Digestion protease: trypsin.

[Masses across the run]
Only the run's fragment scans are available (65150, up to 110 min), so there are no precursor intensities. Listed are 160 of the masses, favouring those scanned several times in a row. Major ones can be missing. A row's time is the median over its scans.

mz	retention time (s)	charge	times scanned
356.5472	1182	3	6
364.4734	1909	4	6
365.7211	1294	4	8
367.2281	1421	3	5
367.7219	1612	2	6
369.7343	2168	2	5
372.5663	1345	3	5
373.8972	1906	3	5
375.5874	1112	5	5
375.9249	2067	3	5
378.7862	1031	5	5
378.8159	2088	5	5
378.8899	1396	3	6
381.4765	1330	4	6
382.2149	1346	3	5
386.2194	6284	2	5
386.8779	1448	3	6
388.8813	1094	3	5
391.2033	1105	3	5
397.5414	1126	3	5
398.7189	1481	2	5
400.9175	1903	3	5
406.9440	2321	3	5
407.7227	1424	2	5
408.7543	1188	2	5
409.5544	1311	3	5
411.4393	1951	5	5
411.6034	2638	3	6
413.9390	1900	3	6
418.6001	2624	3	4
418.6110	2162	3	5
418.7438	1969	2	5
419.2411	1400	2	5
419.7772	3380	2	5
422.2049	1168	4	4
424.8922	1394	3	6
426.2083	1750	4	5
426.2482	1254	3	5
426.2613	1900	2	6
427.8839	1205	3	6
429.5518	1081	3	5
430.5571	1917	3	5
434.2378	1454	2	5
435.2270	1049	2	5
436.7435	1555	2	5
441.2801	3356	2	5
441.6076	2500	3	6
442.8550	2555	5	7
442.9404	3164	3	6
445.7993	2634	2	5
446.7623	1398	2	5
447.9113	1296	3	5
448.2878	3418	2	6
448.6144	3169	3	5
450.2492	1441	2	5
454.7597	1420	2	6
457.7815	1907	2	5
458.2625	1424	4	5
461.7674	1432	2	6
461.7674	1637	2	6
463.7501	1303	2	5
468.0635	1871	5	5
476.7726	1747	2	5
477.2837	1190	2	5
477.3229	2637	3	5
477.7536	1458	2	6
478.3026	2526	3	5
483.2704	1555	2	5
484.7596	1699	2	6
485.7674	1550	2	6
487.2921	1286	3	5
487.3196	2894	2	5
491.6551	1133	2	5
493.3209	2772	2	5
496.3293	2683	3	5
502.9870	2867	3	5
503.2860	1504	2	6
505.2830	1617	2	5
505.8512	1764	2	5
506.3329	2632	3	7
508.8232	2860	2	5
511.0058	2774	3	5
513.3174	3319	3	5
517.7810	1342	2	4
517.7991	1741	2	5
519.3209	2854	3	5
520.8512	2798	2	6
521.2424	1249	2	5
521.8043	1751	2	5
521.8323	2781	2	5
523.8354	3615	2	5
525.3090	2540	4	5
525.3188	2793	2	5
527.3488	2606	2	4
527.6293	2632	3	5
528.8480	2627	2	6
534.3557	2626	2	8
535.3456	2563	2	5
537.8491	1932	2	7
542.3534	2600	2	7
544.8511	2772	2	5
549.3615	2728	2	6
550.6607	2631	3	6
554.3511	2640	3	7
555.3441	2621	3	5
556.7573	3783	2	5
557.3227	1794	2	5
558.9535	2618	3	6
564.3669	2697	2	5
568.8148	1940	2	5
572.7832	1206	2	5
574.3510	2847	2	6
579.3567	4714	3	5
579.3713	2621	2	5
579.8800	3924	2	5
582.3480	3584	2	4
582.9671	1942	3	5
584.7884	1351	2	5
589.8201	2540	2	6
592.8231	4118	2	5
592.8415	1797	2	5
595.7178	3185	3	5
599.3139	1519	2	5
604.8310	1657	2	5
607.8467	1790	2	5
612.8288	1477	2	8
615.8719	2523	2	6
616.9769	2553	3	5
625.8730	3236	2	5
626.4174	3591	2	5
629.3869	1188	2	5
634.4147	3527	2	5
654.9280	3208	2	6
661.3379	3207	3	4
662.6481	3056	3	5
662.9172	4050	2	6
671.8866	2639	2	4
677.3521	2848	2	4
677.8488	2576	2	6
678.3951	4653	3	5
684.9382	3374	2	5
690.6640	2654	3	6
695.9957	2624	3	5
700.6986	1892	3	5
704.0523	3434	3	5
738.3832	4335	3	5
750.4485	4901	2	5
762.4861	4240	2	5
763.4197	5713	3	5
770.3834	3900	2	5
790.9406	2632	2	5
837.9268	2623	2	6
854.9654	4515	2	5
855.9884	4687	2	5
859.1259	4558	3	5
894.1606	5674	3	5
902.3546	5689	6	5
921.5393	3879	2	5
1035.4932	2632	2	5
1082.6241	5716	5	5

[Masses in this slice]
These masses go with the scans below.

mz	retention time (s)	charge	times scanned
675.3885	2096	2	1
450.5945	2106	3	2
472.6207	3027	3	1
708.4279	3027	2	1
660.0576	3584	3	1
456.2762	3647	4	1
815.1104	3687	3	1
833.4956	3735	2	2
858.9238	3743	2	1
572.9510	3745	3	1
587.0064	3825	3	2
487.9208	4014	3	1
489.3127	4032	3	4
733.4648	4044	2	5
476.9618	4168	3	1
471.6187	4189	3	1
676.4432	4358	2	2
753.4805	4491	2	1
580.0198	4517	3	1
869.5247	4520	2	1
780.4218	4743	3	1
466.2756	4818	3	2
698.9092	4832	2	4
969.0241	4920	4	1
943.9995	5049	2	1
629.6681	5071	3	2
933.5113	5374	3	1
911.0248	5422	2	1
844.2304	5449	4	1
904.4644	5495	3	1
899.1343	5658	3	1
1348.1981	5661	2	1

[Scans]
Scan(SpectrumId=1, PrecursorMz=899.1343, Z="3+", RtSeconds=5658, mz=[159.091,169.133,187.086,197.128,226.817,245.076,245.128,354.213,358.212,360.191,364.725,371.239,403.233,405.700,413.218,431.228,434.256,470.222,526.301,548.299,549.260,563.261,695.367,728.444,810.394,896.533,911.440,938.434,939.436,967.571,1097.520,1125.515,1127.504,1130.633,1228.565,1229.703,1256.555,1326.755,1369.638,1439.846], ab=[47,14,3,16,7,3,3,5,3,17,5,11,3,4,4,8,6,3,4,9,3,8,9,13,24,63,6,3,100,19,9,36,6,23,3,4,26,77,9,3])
Peak identities: 371.24 -> y3, 728.44 -> y6, 364.73 -> y6++, 896.53 -> y8, 967.57 -> y9, 1130.63 -> y10, 1229.70 -> y11, 1326.76 -> y12, 1439.85 -> y13, 434.26 -> b1, 548.30 -> b2, 695.37 -> b3, 810.39 -> b4, 939.44 -> b5, 1125.52 -> b6, 1256.56 -> b7, 1369.64 -> b8, 354.21 -> y3-NH3, 911.44 -> a5, 1097.52 -> a6, 1228.57 -> a7, 169.13 -> int(PV-CO), 197.13 -> int(PV), 245.08 -> int(DE), 245.13 -> int(PF), 358.21 -> int(PFI), 360.19 -> int(PVY), 413.22 -> int(PAPF), 431.23 -> int(PVYA), 526.30 -> int(PAPFI), 159.09 -> Imm-W
Best candidate: (tmtpro)-ENFDEWMIPVYAPAPFIPVR [0.99]

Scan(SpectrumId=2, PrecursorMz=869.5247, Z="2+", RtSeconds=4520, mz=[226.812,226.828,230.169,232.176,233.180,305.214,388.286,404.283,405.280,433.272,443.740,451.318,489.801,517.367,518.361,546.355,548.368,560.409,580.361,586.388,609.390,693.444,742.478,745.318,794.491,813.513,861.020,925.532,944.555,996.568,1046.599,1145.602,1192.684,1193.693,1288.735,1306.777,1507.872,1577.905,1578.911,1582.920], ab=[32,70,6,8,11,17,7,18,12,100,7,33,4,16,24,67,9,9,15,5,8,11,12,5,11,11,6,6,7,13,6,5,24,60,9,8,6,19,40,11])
Peak identities: 451.32 -> y1, 580.36 -> y2, 693.44 -> y3, 794.49 -> y4, 925.53 -> y5, 996.57 -> y6, 1192.68 -> y8, 433.27 -> b1, 546.36 -> b2, 742.48 -> b4, 813.51 -> b5, 944.56 -> b6, 1288.74 -> y9-NH3, 405.28 -> a1, 518.36 -> a2, 305.21 -> cleaved tag
Best candidate: (tmtpro)-QIPVAMTLEK(tmtpro) [0.99]

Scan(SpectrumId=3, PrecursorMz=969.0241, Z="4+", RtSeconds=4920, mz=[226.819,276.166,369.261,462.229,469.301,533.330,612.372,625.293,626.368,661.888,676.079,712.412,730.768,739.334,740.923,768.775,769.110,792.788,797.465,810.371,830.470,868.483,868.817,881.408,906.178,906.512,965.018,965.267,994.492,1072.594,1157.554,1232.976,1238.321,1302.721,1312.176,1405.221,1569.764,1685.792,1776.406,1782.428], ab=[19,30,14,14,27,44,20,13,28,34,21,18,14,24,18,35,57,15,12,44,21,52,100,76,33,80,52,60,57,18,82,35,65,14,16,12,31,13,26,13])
Peak identities: 276.17 -> y2, 462.23 -> y4, 625.29 -> y5, 739.33 -> y6, 810.37 -> y7, 881.41 -> y8, 994.49 -> y9, 1157.55 -> y10, 1569.76 -> y14, 369.26 -> b1++, 469.30 -> b3++, 533.33 -> b4++, 626.37 -> b5++, 661.89 -> b6++, 712.41 -> b7++, 740.92 -> b8++, 797.47 -> b9++, 676.08 -> b10+++, 768.78 -> b12+++, 830.47 -> b14+++, 868.48 -> b15+++, 906.18 -> b16+++, 769.11 -> b12+++ iso1, 868.82 -> b15+++ iso1, 906.51 -> b16+++ iso1
Best candidate: (tmtpro)-K(tmtpro)AEQWATGLK(tmtpro)YDANNIYLAANYGETR [0.99]

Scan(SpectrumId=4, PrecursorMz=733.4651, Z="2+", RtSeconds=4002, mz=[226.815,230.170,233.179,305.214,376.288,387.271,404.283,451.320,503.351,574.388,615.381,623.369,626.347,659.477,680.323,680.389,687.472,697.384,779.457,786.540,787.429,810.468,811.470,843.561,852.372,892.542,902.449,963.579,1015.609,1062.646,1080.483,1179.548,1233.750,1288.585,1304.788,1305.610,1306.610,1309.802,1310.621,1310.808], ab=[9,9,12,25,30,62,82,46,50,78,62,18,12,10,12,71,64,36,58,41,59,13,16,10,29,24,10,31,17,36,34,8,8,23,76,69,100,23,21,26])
Peak identities: 451.32 -> y1, 623.37 -> y3, 680.39 -> y4, 779.46 -> y5, 892.54 -> y6, 963.58 -> y7, 1062.65 -> y8, 404.28 -> b1, 503.35 -> b2, 574.39 -> b3, 687.47 -> b4, 786.54 -> b5, 843.56 -> b6, 1015.61 -> b8, 376.29 -> a1, 659.48 -> a4, 305.21 -> cleaved tag
Best candidate: (tmtpro)-VVAIVGGDK(tmtpro) [0.99]
Another precursor seems to contribute: (tmtpro)-MEDGDLDVLR [z=2] - 387.27 -> y3, 615.38 -> y5, 680.32 -> b3, 787.43 -> y7, 852.37 -> b5, 1080.48 -> b7, 1179.55 -> b8

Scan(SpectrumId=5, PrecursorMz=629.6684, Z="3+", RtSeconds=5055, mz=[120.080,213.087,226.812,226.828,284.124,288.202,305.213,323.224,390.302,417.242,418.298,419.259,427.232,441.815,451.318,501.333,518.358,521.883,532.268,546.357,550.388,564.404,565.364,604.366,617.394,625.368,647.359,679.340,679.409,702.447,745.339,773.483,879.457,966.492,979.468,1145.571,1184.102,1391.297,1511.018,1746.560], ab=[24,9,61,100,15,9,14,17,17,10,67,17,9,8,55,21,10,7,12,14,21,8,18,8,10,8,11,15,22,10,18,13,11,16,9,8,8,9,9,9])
Peak identities: 288.20 -> y2, 417.24 -> y3, 532.27 -> y4, 679.34 -> y5, 879.46 -> y7, 966.49 -> y8, 418.30 -> b1, 565.36 -> b2, 679.41 -> b3, 390.30 -> a1, 120.08 -> Imm-F, 305.21 -> cleaved tag
Best candidate: (tmtpro)-LFNQNSSLFDEIR [0.99]

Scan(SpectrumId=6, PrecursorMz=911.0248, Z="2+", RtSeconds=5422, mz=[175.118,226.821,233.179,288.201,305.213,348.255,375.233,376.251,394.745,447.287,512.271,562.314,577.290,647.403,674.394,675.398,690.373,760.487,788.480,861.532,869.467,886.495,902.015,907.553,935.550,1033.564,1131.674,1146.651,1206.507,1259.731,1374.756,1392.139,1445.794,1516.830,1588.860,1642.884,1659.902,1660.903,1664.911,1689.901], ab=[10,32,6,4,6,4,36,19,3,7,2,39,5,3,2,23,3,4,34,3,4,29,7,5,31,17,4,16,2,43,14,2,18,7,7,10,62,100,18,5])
Peak identities: 175.12 -> y1, 288.20 -> y2, 375.23 -> y3, 577.29 -> y5, 690.37 -> y6, 886.50 -> y8, 1033.56 -> y9, 1146.65 -> y10, 1259.73 -> y11, 1374.76 -> y12, 1445.79 -> y13, 376.25 -> b1, 447.29 -> b2, 562.31 -> b3, 675.40 -> b4, 788.48 -> b5, 935.55 -> b6, 1131.67 -> b8, 869.47 -> y8-NH3, 348.26 -> a1, 647.40 -> a4, 760.49 -> a5, 907.55 -> a6, 902.02 -> prec-H2O++, 512.27 -> int(PVISD), 305.21 -> cleaved tag
Best candidate: (tmtpro)-AADILFPVISDSIR [0.99]

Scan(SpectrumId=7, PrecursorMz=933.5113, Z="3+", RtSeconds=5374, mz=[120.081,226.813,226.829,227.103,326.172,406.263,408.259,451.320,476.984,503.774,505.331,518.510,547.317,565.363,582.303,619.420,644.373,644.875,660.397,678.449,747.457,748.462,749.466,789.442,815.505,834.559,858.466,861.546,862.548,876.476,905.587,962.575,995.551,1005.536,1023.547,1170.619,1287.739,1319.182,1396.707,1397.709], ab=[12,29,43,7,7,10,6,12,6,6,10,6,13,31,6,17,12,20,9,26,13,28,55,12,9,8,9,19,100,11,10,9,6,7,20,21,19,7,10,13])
Peak identities: 451.32 -> y1, 565.36 -> y2, 678.45 -> y3, 815.51 -> y4, 408.26 -> y4++, 962.58 -> y5, 1287.74 -> y8, 644.37 -> y8++, 547.32 -> b2, 660.40 -> b3, 789.44 -> b4, 876.48 -> b5, 1023.55 -> b6, 1170.62 -> b7, 1396.71 -> b9, 995.55 -> y14-H2O++, 858.47 -> b5-H2O, 1005.54 -> b6-H2O, 326.17 -> int(PVE), 120.08 -> Imm-F, 644.88 -> y8++ iso1, 1397.71 -> b9 iso1
Best candidate: (tmtpro)-QNLESFFPEIPVEFHINK(tmtpro) picked at isotope +2 [0.99]

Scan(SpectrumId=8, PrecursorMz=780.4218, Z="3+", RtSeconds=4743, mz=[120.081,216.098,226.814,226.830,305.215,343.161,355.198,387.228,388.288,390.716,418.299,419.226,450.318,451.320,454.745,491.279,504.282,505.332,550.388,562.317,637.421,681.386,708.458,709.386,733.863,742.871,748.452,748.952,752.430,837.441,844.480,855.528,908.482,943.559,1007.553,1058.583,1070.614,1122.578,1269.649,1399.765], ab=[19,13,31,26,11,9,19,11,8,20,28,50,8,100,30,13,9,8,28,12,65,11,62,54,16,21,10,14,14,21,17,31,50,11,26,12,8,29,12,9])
Peak identities: 451.32 -> y1, 550.39 -> y2, 637.42 -> y3, 708.46 -> y4, 855.53 -> y5, 1070.61 -> y7, 418.30 -> b1, 505.33 -> b2, 709.39 -> b4, 837.44 -> b6, 908.48 -> b7, 1007.55 -> b8, 1122.58 -> b9, 1269.65 -> b10, 844.48 -> b7-CH4SO, 943.56 -> b8-CH4SO, 1058.58 -> b9-CH4SO, 216.10 -> int(NT), 343.16 -> int(GAVD), 120.08 -> Imm-F, 305.22 -> cleaved tag
Best candidate: (tmtpro)-ISM(ox)GAGAVDFNTFASVK(tmtpro) [0.99]

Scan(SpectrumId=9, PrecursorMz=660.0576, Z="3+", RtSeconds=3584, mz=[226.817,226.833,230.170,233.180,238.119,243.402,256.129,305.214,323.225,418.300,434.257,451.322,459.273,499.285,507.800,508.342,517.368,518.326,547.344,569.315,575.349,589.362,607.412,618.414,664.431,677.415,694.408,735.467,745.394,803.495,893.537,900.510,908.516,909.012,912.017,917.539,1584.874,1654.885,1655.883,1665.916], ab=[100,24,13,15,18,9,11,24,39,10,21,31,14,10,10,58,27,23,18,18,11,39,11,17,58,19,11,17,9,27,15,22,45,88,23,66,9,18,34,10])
Peak identities: 451.32 -> y1, 508.34 -> y2, 607.41 -> y3, 664.43 -> y4, 735.47 -> y5, 893.54 -> y7, 418.30 -> b1, 517.37 -> b2, 618.41 -> b3, 803.50 -> b5, 917.54 -> b6, 900.51 -> b6-NH3, 238.12 -> int(PAS-H2O), 256.13 -> int(PAS), 305.21 -> cleaved tag
Best candidate: (tmtpro)-LVTGQNPASAAGVGK(tmtpro) [0.99]

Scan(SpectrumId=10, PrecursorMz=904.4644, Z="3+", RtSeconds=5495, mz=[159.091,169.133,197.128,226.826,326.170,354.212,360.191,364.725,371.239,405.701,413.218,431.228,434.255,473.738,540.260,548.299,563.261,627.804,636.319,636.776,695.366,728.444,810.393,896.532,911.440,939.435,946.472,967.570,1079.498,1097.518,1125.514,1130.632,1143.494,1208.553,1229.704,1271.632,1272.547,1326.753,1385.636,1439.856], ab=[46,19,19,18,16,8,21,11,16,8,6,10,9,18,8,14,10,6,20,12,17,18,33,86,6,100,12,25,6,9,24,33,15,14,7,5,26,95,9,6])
Relative to scan 1, this peptide measures about 15.99 Da heavier. The peaks in common include that scan's y3, y6, y6++, y8, y9, y10, y11 and y12. Moved by the same mass: that scan's b7 to 1272.55, b8 to 1385.64.
Peak identities: 371.24 -> y3, 728.44 -> y6, 364.73 -> y6++, 896.53 -> y8, 967.57 -> y9, 1130.63 -> y10, 1229.70 -> y11, 1326.75 -> y12, 434.26 -> b1, 548.30 -> b2, 695.37 -> b3, 810.39 -> b4, 939.44 -> b5, 1125.51 -> b6, 1272.55 -> b7, 1385.64 -> b8, 354.21 -> y3-NH3, 1208.55 -> b7-CH4SO, 911.44 -> a5, 1097.52 -> a6, 169.13 -> int(PV-CO), 197.13 -> int(PV), 360.19 -> int(PVY), 413.22 -> int(PAPF), 431.23 -> int(PVYA), 159.09 -> Imm-W
Best candidate: (tmtpro)-ENFDEWM(ox)IPVYAPAPFIPVR [0.99]

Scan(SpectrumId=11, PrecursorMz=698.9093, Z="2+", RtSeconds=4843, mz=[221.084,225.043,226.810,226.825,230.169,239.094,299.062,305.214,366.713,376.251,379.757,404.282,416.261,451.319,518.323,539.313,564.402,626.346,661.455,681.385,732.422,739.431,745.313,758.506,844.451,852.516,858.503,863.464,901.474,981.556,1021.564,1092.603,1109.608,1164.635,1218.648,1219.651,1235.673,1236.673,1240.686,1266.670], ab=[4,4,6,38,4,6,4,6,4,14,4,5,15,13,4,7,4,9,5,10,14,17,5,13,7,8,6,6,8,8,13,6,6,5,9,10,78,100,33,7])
Peak identities: 416.26 -> y3, 858.50 -> y7, 1021.56 -> y8, 376.25 -> b1, 539.31 -> b2, 626.35 -> b3, 739.43 -> b4, 852.52 -> b5, 981.56 -> b6, 1109.61 -> b7, 305.21 -> cleaved tag
Best candidate: (tmtpro)-AYSLLEQLR [0.99]

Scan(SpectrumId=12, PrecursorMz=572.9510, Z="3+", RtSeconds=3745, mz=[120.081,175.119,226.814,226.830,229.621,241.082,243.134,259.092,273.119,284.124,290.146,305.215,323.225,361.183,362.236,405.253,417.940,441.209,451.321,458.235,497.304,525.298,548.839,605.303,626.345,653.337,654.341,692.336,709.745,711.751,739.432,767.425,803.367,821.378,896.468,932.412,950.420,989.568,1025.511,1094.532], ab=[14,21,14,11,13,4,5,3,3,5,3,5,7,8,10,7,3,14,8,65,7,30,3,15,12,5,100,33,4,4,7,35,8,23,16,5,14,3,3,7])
Peak identities: 175.12 -> y1, 290.15 -> y2, 361.18 -> y3, 458.24 -> y4, 229.62 -> y4++, 605.30 -> y5, 692.34 -> y6, 821.38 -> y7, 950.42 -> y8, 362.24 -> b1, 525.30 -> b2, 654.34 -> b3, 767.43 -> b4, 896.47 -> b5, 1025.51 -> b6, 273.12 -> y2-NH3, 441.21 -> y4-NH3, 803.37 -> y7-H2O, 932.41 -> y8-H2O, 1094.53 -> b7-H2O, 497.30 -> a2, 626.35 -> a3, 739.43 -> a4, 241.08 -> int(EE-H2O), 243.13 -> int(EL), 259.09 -> int(EE), 284.12 -> int(PAD), 120.08 -> Imm-F, 305.22 -> cleaved tag
Best candidate: (tmtpro)-GYELEESFPADR [0.99]

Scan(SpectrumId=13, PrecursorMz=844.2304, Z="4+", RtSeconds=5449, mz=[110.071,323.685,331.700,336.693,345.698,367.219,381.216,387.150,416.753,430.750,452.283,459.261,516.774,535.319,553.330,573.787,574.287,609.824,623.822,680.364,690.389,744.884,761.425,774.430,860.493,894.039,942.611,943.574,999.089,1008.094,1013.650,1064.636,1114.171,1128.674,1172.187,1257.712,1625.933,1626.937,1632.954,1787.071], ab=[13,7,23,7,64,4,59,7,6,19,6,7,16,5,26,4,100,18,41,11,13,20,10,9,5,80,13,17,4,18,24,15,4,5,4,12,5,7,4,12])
Peak identities: 942.61 -> y8, 1013.65 -> y9, 1128.67 -> y10, 1257.71 -> y11, 1787.07 -> y13, 894.04 -> y13++, 943.57 -> y14++, 1008.09 -> y15++, 1064.64 -> y16++, 1114.17 -> y17++, 452.28 -> b1, 553.33 -> b2, 690.39 -> b3, 345.70 -> b3++, 761.43 -> b4, 381.22 -> b4++, 860.49 -> b5, 430.75 -> b5++, 459.26 -> b6++, 516.77 -> b7++, 574.29 -> b8++, 623.82 -> b9++, 680.36 -> b10++, 744.88 -> b11++, 999.09 -> y15-H2O++, 535.32 -> b2-H2O, 336.69 -> b3-H2O++, 387.15 -> int(VGDD), 774.43 -> int(PK(tmtpro)ED), 110.07 -> Imm-H
Best candidate: (tmtpro)-FTHAVGDDVIEVPK(tmtpro)EDAPALLLFLR [0.99]

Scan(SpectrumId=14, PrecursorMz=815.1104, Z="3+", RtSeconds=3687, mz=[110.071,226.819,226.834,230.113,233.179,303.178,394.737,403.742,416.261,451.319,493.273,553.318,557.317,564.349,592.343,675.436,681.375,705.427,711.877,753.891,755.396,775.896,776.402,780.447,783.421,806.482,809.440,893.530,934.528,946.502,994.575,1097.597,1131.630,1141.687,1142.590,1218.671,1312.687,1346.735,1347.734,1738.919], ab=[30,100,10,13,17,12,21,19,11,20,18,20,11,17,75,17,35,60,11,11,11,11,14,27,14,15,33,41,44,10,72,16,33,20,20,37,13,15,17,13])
Peak identities: 303.18 -> y2, 416.26 -> y3, 553.32 -> y4, 681.38 -> y5, 780.45 -> y6, 893.53 -> y7, 994.58 -> y8, 1131.63 -> y9, 1218.67 -> y10, 1346.74 -> y11, 755.40 -> y12++, 1738.92 -> y14, 493.27 -> b2, 592.34 -> b3, 705.43 -> b4, 806.48 -> b5, 934.53 -> b6, 1097.60 -> b7, 1312.69 -> b9, 775.90 -> b11++, 557.32 -> y9-H2O++, 564.35 -> a3, 809.44 -> prec-NH3+++, 230.11 -> int(TQ), 110.07 -> Imm-H, 776.40 -> b11++ iso1, 1347.73 -> y11 iso1
Best candidate: (tmtpro)-MGVITQYQSHTLVQHIQR [0.99]

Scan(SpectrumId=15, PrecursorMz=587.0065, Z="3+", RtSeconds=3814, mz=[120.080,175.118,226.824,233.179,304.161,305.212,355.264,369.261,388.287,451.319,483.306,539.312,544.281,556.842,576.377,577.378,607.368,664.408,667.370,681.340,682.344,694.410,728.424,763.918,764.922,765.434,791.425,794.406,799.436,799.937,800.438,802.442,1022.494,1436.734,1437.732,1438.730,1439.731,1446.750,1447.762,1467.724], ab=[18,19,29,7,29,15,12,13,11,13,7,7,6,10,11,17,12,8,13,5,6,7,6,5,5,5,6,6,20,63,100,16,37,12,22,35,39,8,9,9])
Peak identities: 175.12 -> y1, 304.16 -> y2, 794.41 -> y6, 1022.49 -> y8, 369.26 -> b1++, 483.31 -> b3++, 556.84 -> b4++, 607.37 -> b5++, 728.42 -> b7++, 120.08 -> Imm-F, 305.21 -> cleaved tag
Best candidate: (tmtpro)-K(tmtpro)PMFTLEER [0.99]

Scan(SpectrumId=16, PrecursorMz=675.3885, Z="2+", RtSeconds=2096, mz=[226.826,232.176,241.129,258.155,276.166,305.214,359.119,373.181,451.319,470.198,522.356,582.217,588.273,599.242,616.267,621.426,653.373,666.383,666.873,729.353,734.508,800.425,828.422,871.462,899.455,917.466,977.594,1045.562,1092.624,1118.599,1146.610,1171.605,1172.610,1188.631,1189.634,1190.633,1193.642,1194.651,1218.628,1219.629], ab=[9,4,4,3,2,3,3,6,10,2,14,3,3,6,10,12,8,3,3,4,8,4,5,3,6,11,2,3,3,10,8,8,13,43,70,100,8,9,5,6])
Peak identities: 451.32 -> y1, 522.36 -> y2, 621.43 -> y3, 734.51 -> y4, 977.59 -> y6, 1092.62 -> y7, 258.16 -> b2, 373.18 -> b3, 616.27 -> b5, 729.35 -> b6, 828.42 -> b7, 899.46 -> b8, 241.13 -> b2-NH3, 470.20 -> b4-NH3, 599.24 -> b5-NH3, 588.27 -> a5, 800.43 -> a7, 871.46 -> a8, 666.38 -> prec-H2O++, 666.87 -> prec-NH3++, 359.12 -> int(DNE), 305.21 -> cleaved tag
Best candidate: TRDNEIVAK(tmtpro) [0.99]

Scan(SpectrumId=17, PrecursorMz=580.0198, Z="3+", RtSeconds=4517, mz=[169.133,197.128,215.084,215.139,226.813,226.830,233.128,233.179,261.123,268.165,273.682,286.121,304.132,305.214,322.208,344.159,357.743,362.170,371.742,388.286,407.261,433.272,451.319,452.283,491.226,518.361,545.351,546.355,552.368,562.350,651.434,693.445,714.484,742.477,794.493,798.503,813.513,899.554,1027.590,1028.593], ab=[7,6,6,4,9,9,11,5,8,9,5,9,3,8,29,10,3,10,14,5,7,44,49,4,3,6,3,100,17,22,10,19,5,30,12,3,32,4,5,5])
The same neutral mass as scan 2, in a different charge state and at about the same time. Recurring here: scan 2's b1, b2, b4, b5, y1, y3 and y4.
Peak identities: 451.32 -> y1, 693.45 -> y3, 794.49 -> y4, 433.27 -> b1, 546.36 -> b2, 742.48 -> b4, 813.51 -> b5, 562.35 -> y2-H2O, 1027.59 -> b7-H2O, 518.36 -> a2, 714.48 -> a4, 169.13 -> int(PV-CO), 197.13 -> int(PV), 215.14 -> int(TL), 268.17 -> int(PVA), 286.12 -> int(AMT-H2O), 304.13 -> int(AMT), 305.21 -> cleaved tag, 1028.59 -> b7-H2O iso1
Best candidate: (tmtpro)-QIPVAMTLEK(tmtpro) [0.99]

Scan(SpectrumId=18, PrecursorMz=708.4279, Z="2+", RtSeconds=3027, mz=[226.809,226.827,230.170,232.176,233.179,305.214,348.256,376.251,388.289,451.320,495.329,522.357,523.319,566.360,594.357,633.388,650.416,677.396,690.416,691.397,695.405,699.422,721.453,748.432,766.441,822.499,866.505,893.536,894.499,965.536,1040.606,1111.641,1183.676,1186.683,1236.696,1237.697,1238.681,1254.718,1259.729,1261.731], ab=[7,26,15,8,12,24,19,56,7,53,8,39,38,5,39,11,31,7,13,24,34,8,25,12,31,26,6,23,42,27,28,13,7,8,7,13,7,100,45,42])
Peak identities: 451.32 -> y1, 522.36 -> y2, 650.42 -> y3, 721.45 -> y4, 822.50 -> y5, 893.54 -> y6, 1040.61 -> y7, 376.25 -> b1, 523.32 -> b2, 594.36 -> b3, 695.41 -> b4, 766.44 -> b5, 894.50 -> b6, 965.54 -> b7, 633.39 -> y3-NH3, 677.40 -> b4-H2O, 748.43 -> b5-H2O, 348.26 -> a1, 495.33 -> a2, 566.36 -> a3, 866.51 -> a6, 699.42 -> prec-H2O++, 305.21 -> cleaved tag
Best candidate: (tmtpro)-AFATAQAK(tmtpro) [0.99]

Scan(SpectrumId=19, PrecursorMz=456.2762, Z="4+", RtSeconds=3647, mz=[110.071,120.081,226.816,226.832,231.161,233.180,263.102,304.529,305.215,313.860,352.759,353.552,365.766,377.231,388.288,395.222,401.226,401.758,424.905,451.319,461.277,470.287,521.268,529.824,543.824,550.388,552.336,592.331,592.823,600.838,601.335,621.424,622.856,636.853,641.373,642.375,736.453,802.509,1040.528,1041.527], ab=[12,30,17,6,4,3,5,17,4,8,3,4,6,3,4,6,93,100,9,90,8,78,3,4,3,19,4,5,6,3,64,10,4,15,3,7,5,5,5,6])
Peak identities: 451.32 -> y1, 550.39 -> y2, 621.42 -> y3, 736.45 -> y4, 231.16 -> b1++, 802.51 -> b4, 401.76 -> b4++, 470.29 -> b5++, 313.86 -> b5+++, 543.82 -> b6++, 601.34 -> b7++, 401.23 -> b7+++, 636.85 -> b8++, 424.91 -> b8+++, 461.28 -> b5-H2O++, 592.33 -> b7-H2O++, 592.82 -> b7-NH3++, 263.10 -> int(FD), 110.07 -> Imm-H, 120.08 -> Imm-F, 305.22 -> cleaved tag
Best candidate: (tmtpro)-RILDHFDAVK(tmtpro) [0.99]

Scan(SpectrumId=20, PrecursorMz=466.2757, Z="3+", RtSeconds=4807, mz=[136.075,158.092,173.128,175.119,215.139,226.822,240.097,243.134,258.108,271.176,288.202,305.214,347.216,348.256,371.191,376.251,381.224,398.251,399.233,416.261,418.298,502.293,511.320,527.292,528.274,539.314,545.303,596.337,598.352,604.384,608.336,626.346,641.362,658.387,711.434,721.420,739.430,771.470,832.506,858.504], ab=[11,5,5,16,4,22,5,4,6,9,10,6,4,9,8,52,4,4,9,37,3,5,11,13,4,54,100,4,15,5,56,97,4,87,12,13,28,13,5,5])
The same neutral mass as scan 11, in a different charge state. The peaks in common include that scan's b1, b2, b3, b4, y3 and y7.
Peak identities: 175.12 -> y1, 288.20 -> y2, 416.26 -> y3, 545.30 -> y4, 658.39 -> y5, 771.47 -> y6, 858.50 -> y7, 376.25 -> b1, 539.31 -> b2, 626.35 -> b3, 739.43 -> b4, 158.09 -> y1-NH3, 271.18 -> y2-NH3, 398.25 -> y3-H2O, 399.23 -> y3-NH3, 527.29 -> y4-H2O, 528.27 -> y4-NH3, 641.36 -> y5-NH3, 608.34 -> b3-H2O, 721.42 -> b4-H2O, 348.26 -> a1, 511.32 -> a2, 598.35 -> a3, 711.43 -> a4, 215.14 -> int(LE-CO), 240.10 -> int(EQ-H2O), 243.13 -> int(LE), 258.11 -> int(EQ), 371.19 -> int(LEQ), 136.08 -> Imm-Y, 305.21 -> cleaved tag
Best candidate: (tmtpro)-AYSLLEQLR [0.99]

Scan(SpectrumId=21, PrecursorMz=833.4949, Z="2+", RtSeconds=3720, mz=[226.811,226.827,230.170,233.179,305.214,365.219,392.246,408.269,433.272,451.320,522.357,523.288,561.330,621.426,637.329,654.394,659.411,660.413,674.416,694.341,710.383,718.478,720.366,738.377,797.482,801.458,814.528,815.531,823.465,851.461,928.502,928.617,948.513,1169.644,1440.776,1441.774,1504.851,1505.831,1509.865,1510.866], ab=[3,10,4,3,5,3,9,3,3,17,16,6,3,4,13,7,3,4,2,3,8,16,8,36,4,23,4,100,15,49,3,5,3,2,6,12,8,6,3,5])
Peak identities: 451.32 -> y1, 522.36 -> y2, 621.43 -> y3, 718.48 -> y4, 815.53 -> y5, 408.27 -> y5++, 928.62 -> y6, 392.25 -> b1, 523.29 -> b2, 637.33 -> b3, 738.38 -> b4, 851.46 -> b5, 948.51 -> b6, 720.37 -> b4-H2O, 710.38 -> a4, 823.47 -> a5, 365.22 -> int(PPVA), 305.21 -> cleaved tag
Best candidate: (tmtpro)-SMNTLPPVAK(tmtpro) [0.99]

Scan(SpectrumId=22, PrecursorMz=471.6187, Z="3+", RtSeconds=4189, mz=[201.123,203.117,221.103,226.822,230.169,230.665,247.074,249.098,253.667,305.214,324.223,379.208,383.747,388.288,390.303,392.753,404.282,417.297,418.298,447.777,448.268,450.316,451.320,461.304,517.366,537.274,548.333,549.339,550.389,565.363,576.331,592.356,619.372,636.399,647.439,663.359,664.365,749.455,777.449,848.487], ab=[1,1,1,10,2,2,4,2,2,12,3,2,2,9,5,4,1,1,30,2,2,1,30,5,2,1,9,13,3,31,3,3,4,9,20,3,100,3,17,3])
Peak identities: 451.32 -> y1, 565.36 -> y2, 636.40 -> y3, 418.30 -> b1, 549.34 -> b2, 664.37 -> b3, 777.45 -> b4, 848.49 -> b5, 548.33 -> y2-NH3, 619.37 -> y3-NH3, 390.30 -> a1, 749.46 -> a4, 247.07 -> int(MD), 305.21 -> cleaved tag
Best candidate: (tmtpro)-IMDLANK(tmtpro) [0.99]

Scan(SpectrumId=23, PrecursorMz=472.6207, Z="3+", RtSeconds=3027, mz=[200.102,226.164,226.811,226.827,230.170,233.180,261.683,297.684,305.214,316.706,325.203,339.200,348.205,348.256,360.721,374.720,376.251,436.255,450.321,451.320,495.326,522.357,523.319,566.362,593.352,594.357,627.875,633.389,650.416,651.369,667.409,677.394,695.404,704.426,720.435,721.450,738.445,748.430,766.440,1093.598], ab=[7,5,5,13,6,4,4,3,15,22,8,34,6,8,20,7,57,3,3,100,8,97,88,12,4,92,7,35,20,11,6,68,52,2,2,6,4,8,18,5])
The same neutral mass as scan 18, at another charge and at about the same time. The peaks in common include scan 18's b2, b3, b4, b5, y1, y2, y3 and y4.
Peak identities: 451.32 -> y1, 226.16 -> y1++, 522.36 -> y2, 261.68 -> y2++, 650.42 -> y3, 721.45 -> y4, 376.25 -> b1, 523.32 -> b2, 594.36 -> b3, 695.40 -> b4, 766.44 -> b5, 633.39 -> y3-NH3, 704.43 -> y4-NH3, 677.39 -> b4-H2O, 748.43 -> b5-H2O, 348.26 -> a1, 495.33 -> a2, 566.36 -> a3, 667.41 -> a4, 738.45 -> a5, 200.10 -> int(AQ), 305.21 -> cleaved tag
Best candidate: (tmtpro)-AFATAQAK(tmtpro) [0.99]

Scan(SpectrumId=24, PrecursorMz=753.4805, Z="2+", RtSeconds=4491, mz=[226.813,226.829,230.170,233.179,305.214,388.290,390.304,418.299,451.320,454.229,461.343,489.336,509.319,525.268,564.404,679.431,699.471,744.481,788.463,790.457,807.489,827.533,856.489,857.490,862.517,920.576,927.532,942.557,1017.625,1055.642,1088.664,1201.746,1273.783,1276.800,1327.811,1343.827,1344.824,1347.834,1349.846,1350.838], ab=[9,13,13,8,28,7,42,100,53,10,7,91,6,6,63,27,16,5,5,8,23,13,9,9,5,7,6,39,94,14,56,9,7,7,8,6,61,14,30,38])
Peak identities: 451.32 -> y1, 564.40 -> y2, 679.43 -> y3, 807.49 -> y4, 920.58 -> y5, 1017.63 -> y6, 509.32 -> y6++, 1088.66 -> y7, 418.30 -> b1, 489.34 -> b2, 699.47 -> b4, 827.53 -> b5, 942.56 -> b6, 1055.64 -> b7, 790.46 -> y4-NH3, 390.30 -> a1, 461.34 -> a2, 744.48 -> prec-H2O++, 454.23 -> int(PLQD), 305.21 -> cleaved tag
Best candidate: (tmtpro)-IAPLQDLK(tmtpro) [0.99]

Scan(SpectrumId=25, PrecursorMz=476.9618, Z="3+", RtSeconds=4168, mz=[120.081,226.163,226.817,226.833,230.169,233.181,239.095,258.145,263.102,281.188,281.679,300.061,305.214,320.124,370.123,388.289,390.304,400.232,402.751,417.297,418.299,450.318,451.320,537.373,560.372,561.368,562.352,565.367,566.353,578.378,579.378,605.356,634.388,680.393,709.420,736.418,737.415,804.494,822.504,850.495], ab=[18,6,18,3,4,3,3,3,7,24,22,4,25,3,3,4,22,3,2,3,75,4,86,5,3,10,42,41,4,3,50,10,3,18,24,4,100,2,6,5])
Peak identities: 451.32 -> y1, 226.16 -> y1++, 579.38 -> y2, 418.30 -> b1, 565.37 -> b2, 680.39 -> b3, 737.42 -> b4, 850.50 -> b5, 561.37 -> y2-H2O, 562.35 -> y2-NH3, 281.68 -> y2-NH3++, 390.30 -> a1, 537.37 -> a2, 709.42 -> a4, 822.50 -> a5, 263.10 -> int(FN(deam)), 320.12 -> int(FN(deam)G), 120.08 -> Imm-F, 305.21 -> cleaved tag
Best candidate: (tmtpro)-IFN(deam)GIQK(tmtpro) [0.98]

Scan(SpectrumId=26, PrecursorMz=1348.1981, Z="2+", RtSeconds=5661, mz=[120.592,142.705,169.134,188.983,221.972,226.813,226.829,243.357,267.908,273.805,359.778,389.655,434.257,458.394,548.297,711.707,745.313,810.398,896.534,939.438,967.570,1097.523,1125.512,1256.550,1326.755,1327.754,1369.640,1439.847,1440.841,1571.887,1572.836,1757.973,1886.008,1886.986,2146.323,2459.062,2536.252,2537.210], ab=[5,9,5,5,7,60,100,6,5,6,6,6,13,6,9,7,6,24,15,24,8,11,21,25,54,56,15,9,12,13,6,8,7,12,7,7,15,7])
Same neutral mass as scan 1, in a different charge state and at about the same time. The peaks in common include that scan's b5, b6, b7, b8, y8, y9, y12 and y13.
Peak identities: 896.53 -> y8, 967.57 -> y9, 1326.76 -> y12, 1439.85 -> y13, 1886.01 -> y16, 434.26 -> b1, 548.30 -> b2, 810.40 -> b4, 939.44 -> b5, 1125.51 -> b6, 1256.55 -> b7, 1369.64 -> b8, 1097.52 -> a6, 1327.75 -> y12 iso1, 1440.84 -> y13 iso1
Best candidate: (tmtpro)-ENFDEWMIPVYAPAPFIPVR [0.90]

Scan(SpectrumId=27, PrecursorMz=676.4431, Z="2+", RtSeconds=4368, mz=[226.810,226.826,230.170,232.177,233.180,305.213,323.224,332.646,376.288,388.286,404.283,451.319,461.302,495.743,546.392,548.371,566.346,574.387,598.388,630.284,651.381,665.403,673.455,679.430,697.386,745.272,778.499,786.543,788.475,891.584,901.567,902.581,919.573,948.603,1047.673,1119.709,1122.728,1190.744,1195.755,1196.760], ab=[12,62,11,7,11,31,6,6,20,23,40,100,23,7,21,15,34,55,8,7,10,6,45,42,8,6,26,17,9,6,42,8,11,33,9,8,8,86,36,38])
Peak identities: 451.32 -> y1, 566.35 -> y2, 679.43 -> y3, 778.50 -> y4, 891.58 -> y5, 948.60 -> y6, 404.28 -> b1, 461.30 -> b2, 574.39 -> b3, 673.46 -> b4, 786.54 -> b5, 901.57 -> b6, 376.29 -> a1, 546.39 -> a3, 305.21 -> cleaved tag
Best candidate: (tmtpro)-VGLVLDK(tmtpro) [0.99]

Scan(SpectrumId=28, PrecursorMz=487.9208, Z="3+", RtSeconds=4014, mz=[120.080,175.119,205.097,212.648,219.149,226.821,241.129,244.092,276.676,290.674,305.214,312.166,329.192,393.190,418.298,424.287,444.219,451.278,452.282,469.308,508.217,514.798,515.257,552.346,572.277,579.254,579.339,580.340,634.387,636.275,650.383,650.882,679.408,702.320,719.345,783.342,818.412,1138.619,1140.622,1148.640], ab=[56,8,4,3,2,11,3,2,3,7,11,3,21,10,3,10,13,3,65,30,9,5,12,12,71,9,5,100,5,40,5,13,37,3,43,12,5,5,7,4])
Peak identities: 175.12 -> y1, 393.19 -> y3, 508.22 -> y4, 579.25 -> y5, 636.28 -> y6, 783.34 -> y7, 452.28 -> b1, 580.34 -> b2, 679.41 -> b3, 329.19 -> y3-CH4SO, 444.22 -> y4-CH4SO, 515.26 -> y5-CH4SO, 572.28 -> y6-CH4SO, 719.35 -> y7-CH4SO, 818.41 -> y8-CH4SO, 424.29 -> a1, 552.35 -> a2, 205.10 -> int(FG), 244.09 -> int(GAD), 120.08 -> Imm-F, 305.21 -> cleaved tag
Best candidate: (tmtpro)-FQVFGADAM(ox)R [0.99]

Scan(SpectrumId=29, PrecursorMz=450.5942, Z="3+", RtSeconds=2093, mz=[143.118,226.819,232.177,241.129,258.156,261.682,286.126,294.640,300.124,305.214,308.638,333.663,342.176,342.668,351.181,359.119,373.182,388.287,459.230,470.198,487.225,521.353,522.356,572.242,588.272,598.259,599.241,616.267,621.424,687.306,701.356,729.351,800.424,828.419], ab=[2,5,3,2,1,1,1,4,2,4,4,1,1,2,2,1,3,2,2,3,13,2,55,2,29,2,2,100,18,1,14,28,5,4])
Same neutral mass as scan 16, at another charge and at about the same time. Shared peaks include scan 16's b2, b3, b5, b6, b7, y2 and y3.
Peak identities: 522.36 -> y2, 261.68 -> y2++, 621.42 -> y3, 258.16 -> b2, 373.18 -> b3, 487.23 -> b4, 616.27 -> b5, 308.64 -> b5++, 729.35 -> b6, 828.42 -> b7, 241.13 -> b2-NH3, 470.20 -> b4-NH3, 598.26 -> b5-H2O, 599.24 -> b5-NH3, 300.12 -> b5-NH3++, 459.23 -> a4, 588.27 -> a5, 701.36 -> a6, 800.42 -> a7, 359.12 -> int(DNE), 305.21 -> cleaved tag
Best candidate: TRDNEIVAK(tmtpro) [0.99]

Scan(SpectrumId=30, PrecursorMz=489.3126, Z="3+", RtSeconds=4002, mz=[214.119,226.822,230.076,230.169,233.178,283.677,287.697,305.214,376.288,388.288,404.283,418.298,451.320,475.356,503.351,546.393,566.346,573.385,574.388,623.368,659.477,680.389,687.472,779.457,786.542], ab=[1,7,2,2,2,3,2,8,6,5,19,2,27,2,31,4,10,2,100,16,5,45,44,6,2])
The same neutral mass as scan 4, at another charge and at about the same time. Shared peaks include scan 4's b2, b3, b4, b5, y1, y3, y4 and y5.
Peak identities: 451.32 -> y1, 566.35 -> y2, 283.68 -> y2++, 623.37 -> y3, 680.39 -> y4, 779.46 -> y5, 404.28 -> b1, 503.35 -> b2, 574.39 -> b3, 687.47 -> b4, 786.54 -> b5, 376.29 -> a1, 475.36 -> a2, 546.39 -> a3, 659.48 -> a4, 214.12 -> int(VGG), 230.08 -> int(GGD), 305.21 -> cleaved tag
Best candidate: (tmtpro)-VVAIVGGDK(tmtpro) [0.99]

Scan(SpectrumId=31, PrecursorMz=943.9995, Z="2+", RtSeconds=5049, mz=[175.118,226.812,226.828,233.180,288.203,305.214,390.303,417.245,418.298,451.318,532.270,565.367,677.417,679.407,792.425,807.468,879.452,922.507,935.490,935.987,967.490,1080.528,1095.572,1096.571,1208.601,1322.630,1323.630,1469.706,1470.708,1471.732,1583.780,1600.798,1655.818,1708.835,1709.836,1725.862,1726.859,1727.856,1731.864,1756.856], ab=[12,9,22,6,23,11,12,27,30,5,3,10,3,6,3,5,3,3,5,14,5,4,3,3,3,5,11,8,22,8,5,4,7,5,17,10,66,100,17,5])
The same neutral mass as scan 5, at another charge and at about the same time. The peaks in common include that scan's b1, b2, b3, y2, y3, y4 and y7.
Peak identities: 175.12 -> y1, 288.20 -> y2, 417.25 -> y3, 532.27 -> y4, 792.43 -> y6, 879.45 -> y7, 1080.53 -> y9, 1322.63 -> y11, 1469.71 -> y12, 418.30 -> b1, 565.37 -> b2, 679.41 -> b3, 807.47 -> b4, 1095.57 -> b7, 390.30 -> a1, 935.49 -> prec-NH3++, 305.21 -> cleaved tag, 1096.57 -> b7 iso1
Best candidate: (tmtpro)-LFNQNSSLFDEIR [0.99]

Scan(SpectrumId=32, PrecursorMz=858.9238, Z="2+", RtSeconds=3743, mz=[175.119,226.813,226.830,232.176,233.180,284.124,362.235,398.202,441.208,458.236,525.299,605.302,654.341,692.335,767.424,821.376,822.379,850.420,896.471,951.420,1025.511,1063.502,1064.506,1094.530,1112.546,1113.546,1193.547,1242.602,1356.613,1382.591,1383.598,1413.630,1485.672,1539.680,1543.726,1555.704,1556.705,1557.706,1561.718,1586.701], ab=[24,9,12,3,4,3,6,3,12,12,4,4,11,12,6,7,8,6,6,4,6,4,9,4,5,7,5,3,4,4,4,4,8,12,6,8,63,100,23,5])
Same neutral mass as scan 12, at another charge and at about the same time. Recurring here: scan 12's b4, b5, b6, y1, y4, y5, y6 and y7.
Peak identities: 175.12 -> y1, 458.24 -> y4, 605.30 -> y5, 692.34 -> y6, 821.38 -> y7, 1063.50 -> y9, 362.24 -> b1, 525.30 -> b2, 654.34 -> b3, 767.42 -> b4, 896.47 -> b5, 1025.51 -> b6, 1112.55 -> b7, 441.21 -> y4-NH3, 1094.53 -> b7-H2O, 284.12 -> int(PAD)
Best candidate: (tmtpro)-GYELEESFPADR [0.99]

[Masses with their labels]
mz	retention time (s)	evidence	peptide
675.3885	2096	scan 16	TRDNEIVAK(tmtpro)
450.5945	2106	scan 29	TRDNEIVAK(tmtpro)
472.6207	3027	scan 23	(tmtpro)-AFATAQAK(tmtpro)
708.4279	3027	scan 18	(tmtpro)-AFATAQAK(tmtpro)
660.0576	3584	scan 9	(tmtpro)-LVTGQNPASAAGVGK(tmtpro)
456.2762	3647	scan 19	(tmtpro)-RILDHFDAVK(tmtpro)
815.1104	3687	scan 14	(tmtpro)-MGVITQYQSHTLVQHIQR
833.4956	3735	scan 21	(tmtpro)-SMNTLPPVAK(tmtpro)
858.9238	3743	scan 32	(tmtpro)-GYELEESFPADR
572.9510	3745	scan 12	(tmtpro)-GYELEESFPADR
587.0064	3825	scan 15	(tmtpro)-K(tmtpro)PMFTLEER
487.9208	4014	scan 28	(tmtpro)-FQVFGADAM(ox)R
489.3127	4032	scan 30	(tmtpro)-VVAIVGGDK(tmtpro)
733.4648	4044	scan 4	(tmtpro)-VVAIVGGDK(tmtpro)
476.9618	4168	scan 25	(tmtpro)-IFN(deam)GIQK(tmtpro)
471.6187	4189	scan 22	(tmtpro)-IMDLANK(tmtpro)
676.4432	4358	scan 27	(tmtpro)-VGLVLDK(tmtpro)
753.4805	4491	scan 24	(tmtpro)-IAPLQDLK(tmtpro)
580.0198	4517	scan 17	(tmtpro)-QIPVAMTLEK(tmtpro)
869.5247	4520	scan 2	(tmtpro)-QIPVAMTLEK(tmtpro)
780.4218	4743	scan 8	(tmtpro)-ISM(ox)GAGAVDFNTFASVK(tmtpro)
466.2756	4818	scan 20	(tmtpro)-AYSLLEQLR
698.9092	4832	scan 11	(tmtpro)-AYSLLEQLR
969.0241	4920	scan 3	(tmtpro)-K(tmtpro)AEQWATGLK(tmtpro)YDANNIYLAANYGETR
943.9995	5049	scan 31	(tmtpro)-LFNQNSSLFDEIR
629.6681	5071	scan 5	(tmtpro)-LFNQNSSLFDEIR
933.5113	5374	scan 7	(tmtpro)-QNLESFFPEIPVEFHINK(tmtpro) picked at isotope +2
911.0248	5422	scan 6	(tmtpro)-AADILFPVISDSIR
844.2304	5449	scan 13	(tmtpro)-FTHAVGDDVIEVPK(tmtpro)EDAPALLLFLR
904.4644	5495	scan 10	(tmtpro)-ENFDEWM(ox)IPVYAPAPFIPVR
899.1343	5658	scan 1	(tmtpro)-ENFDEWMIPVYAPAPFIPVR
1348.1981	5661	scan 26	(tmtpro)-ENFDEWMIPVYAPAPFIPVR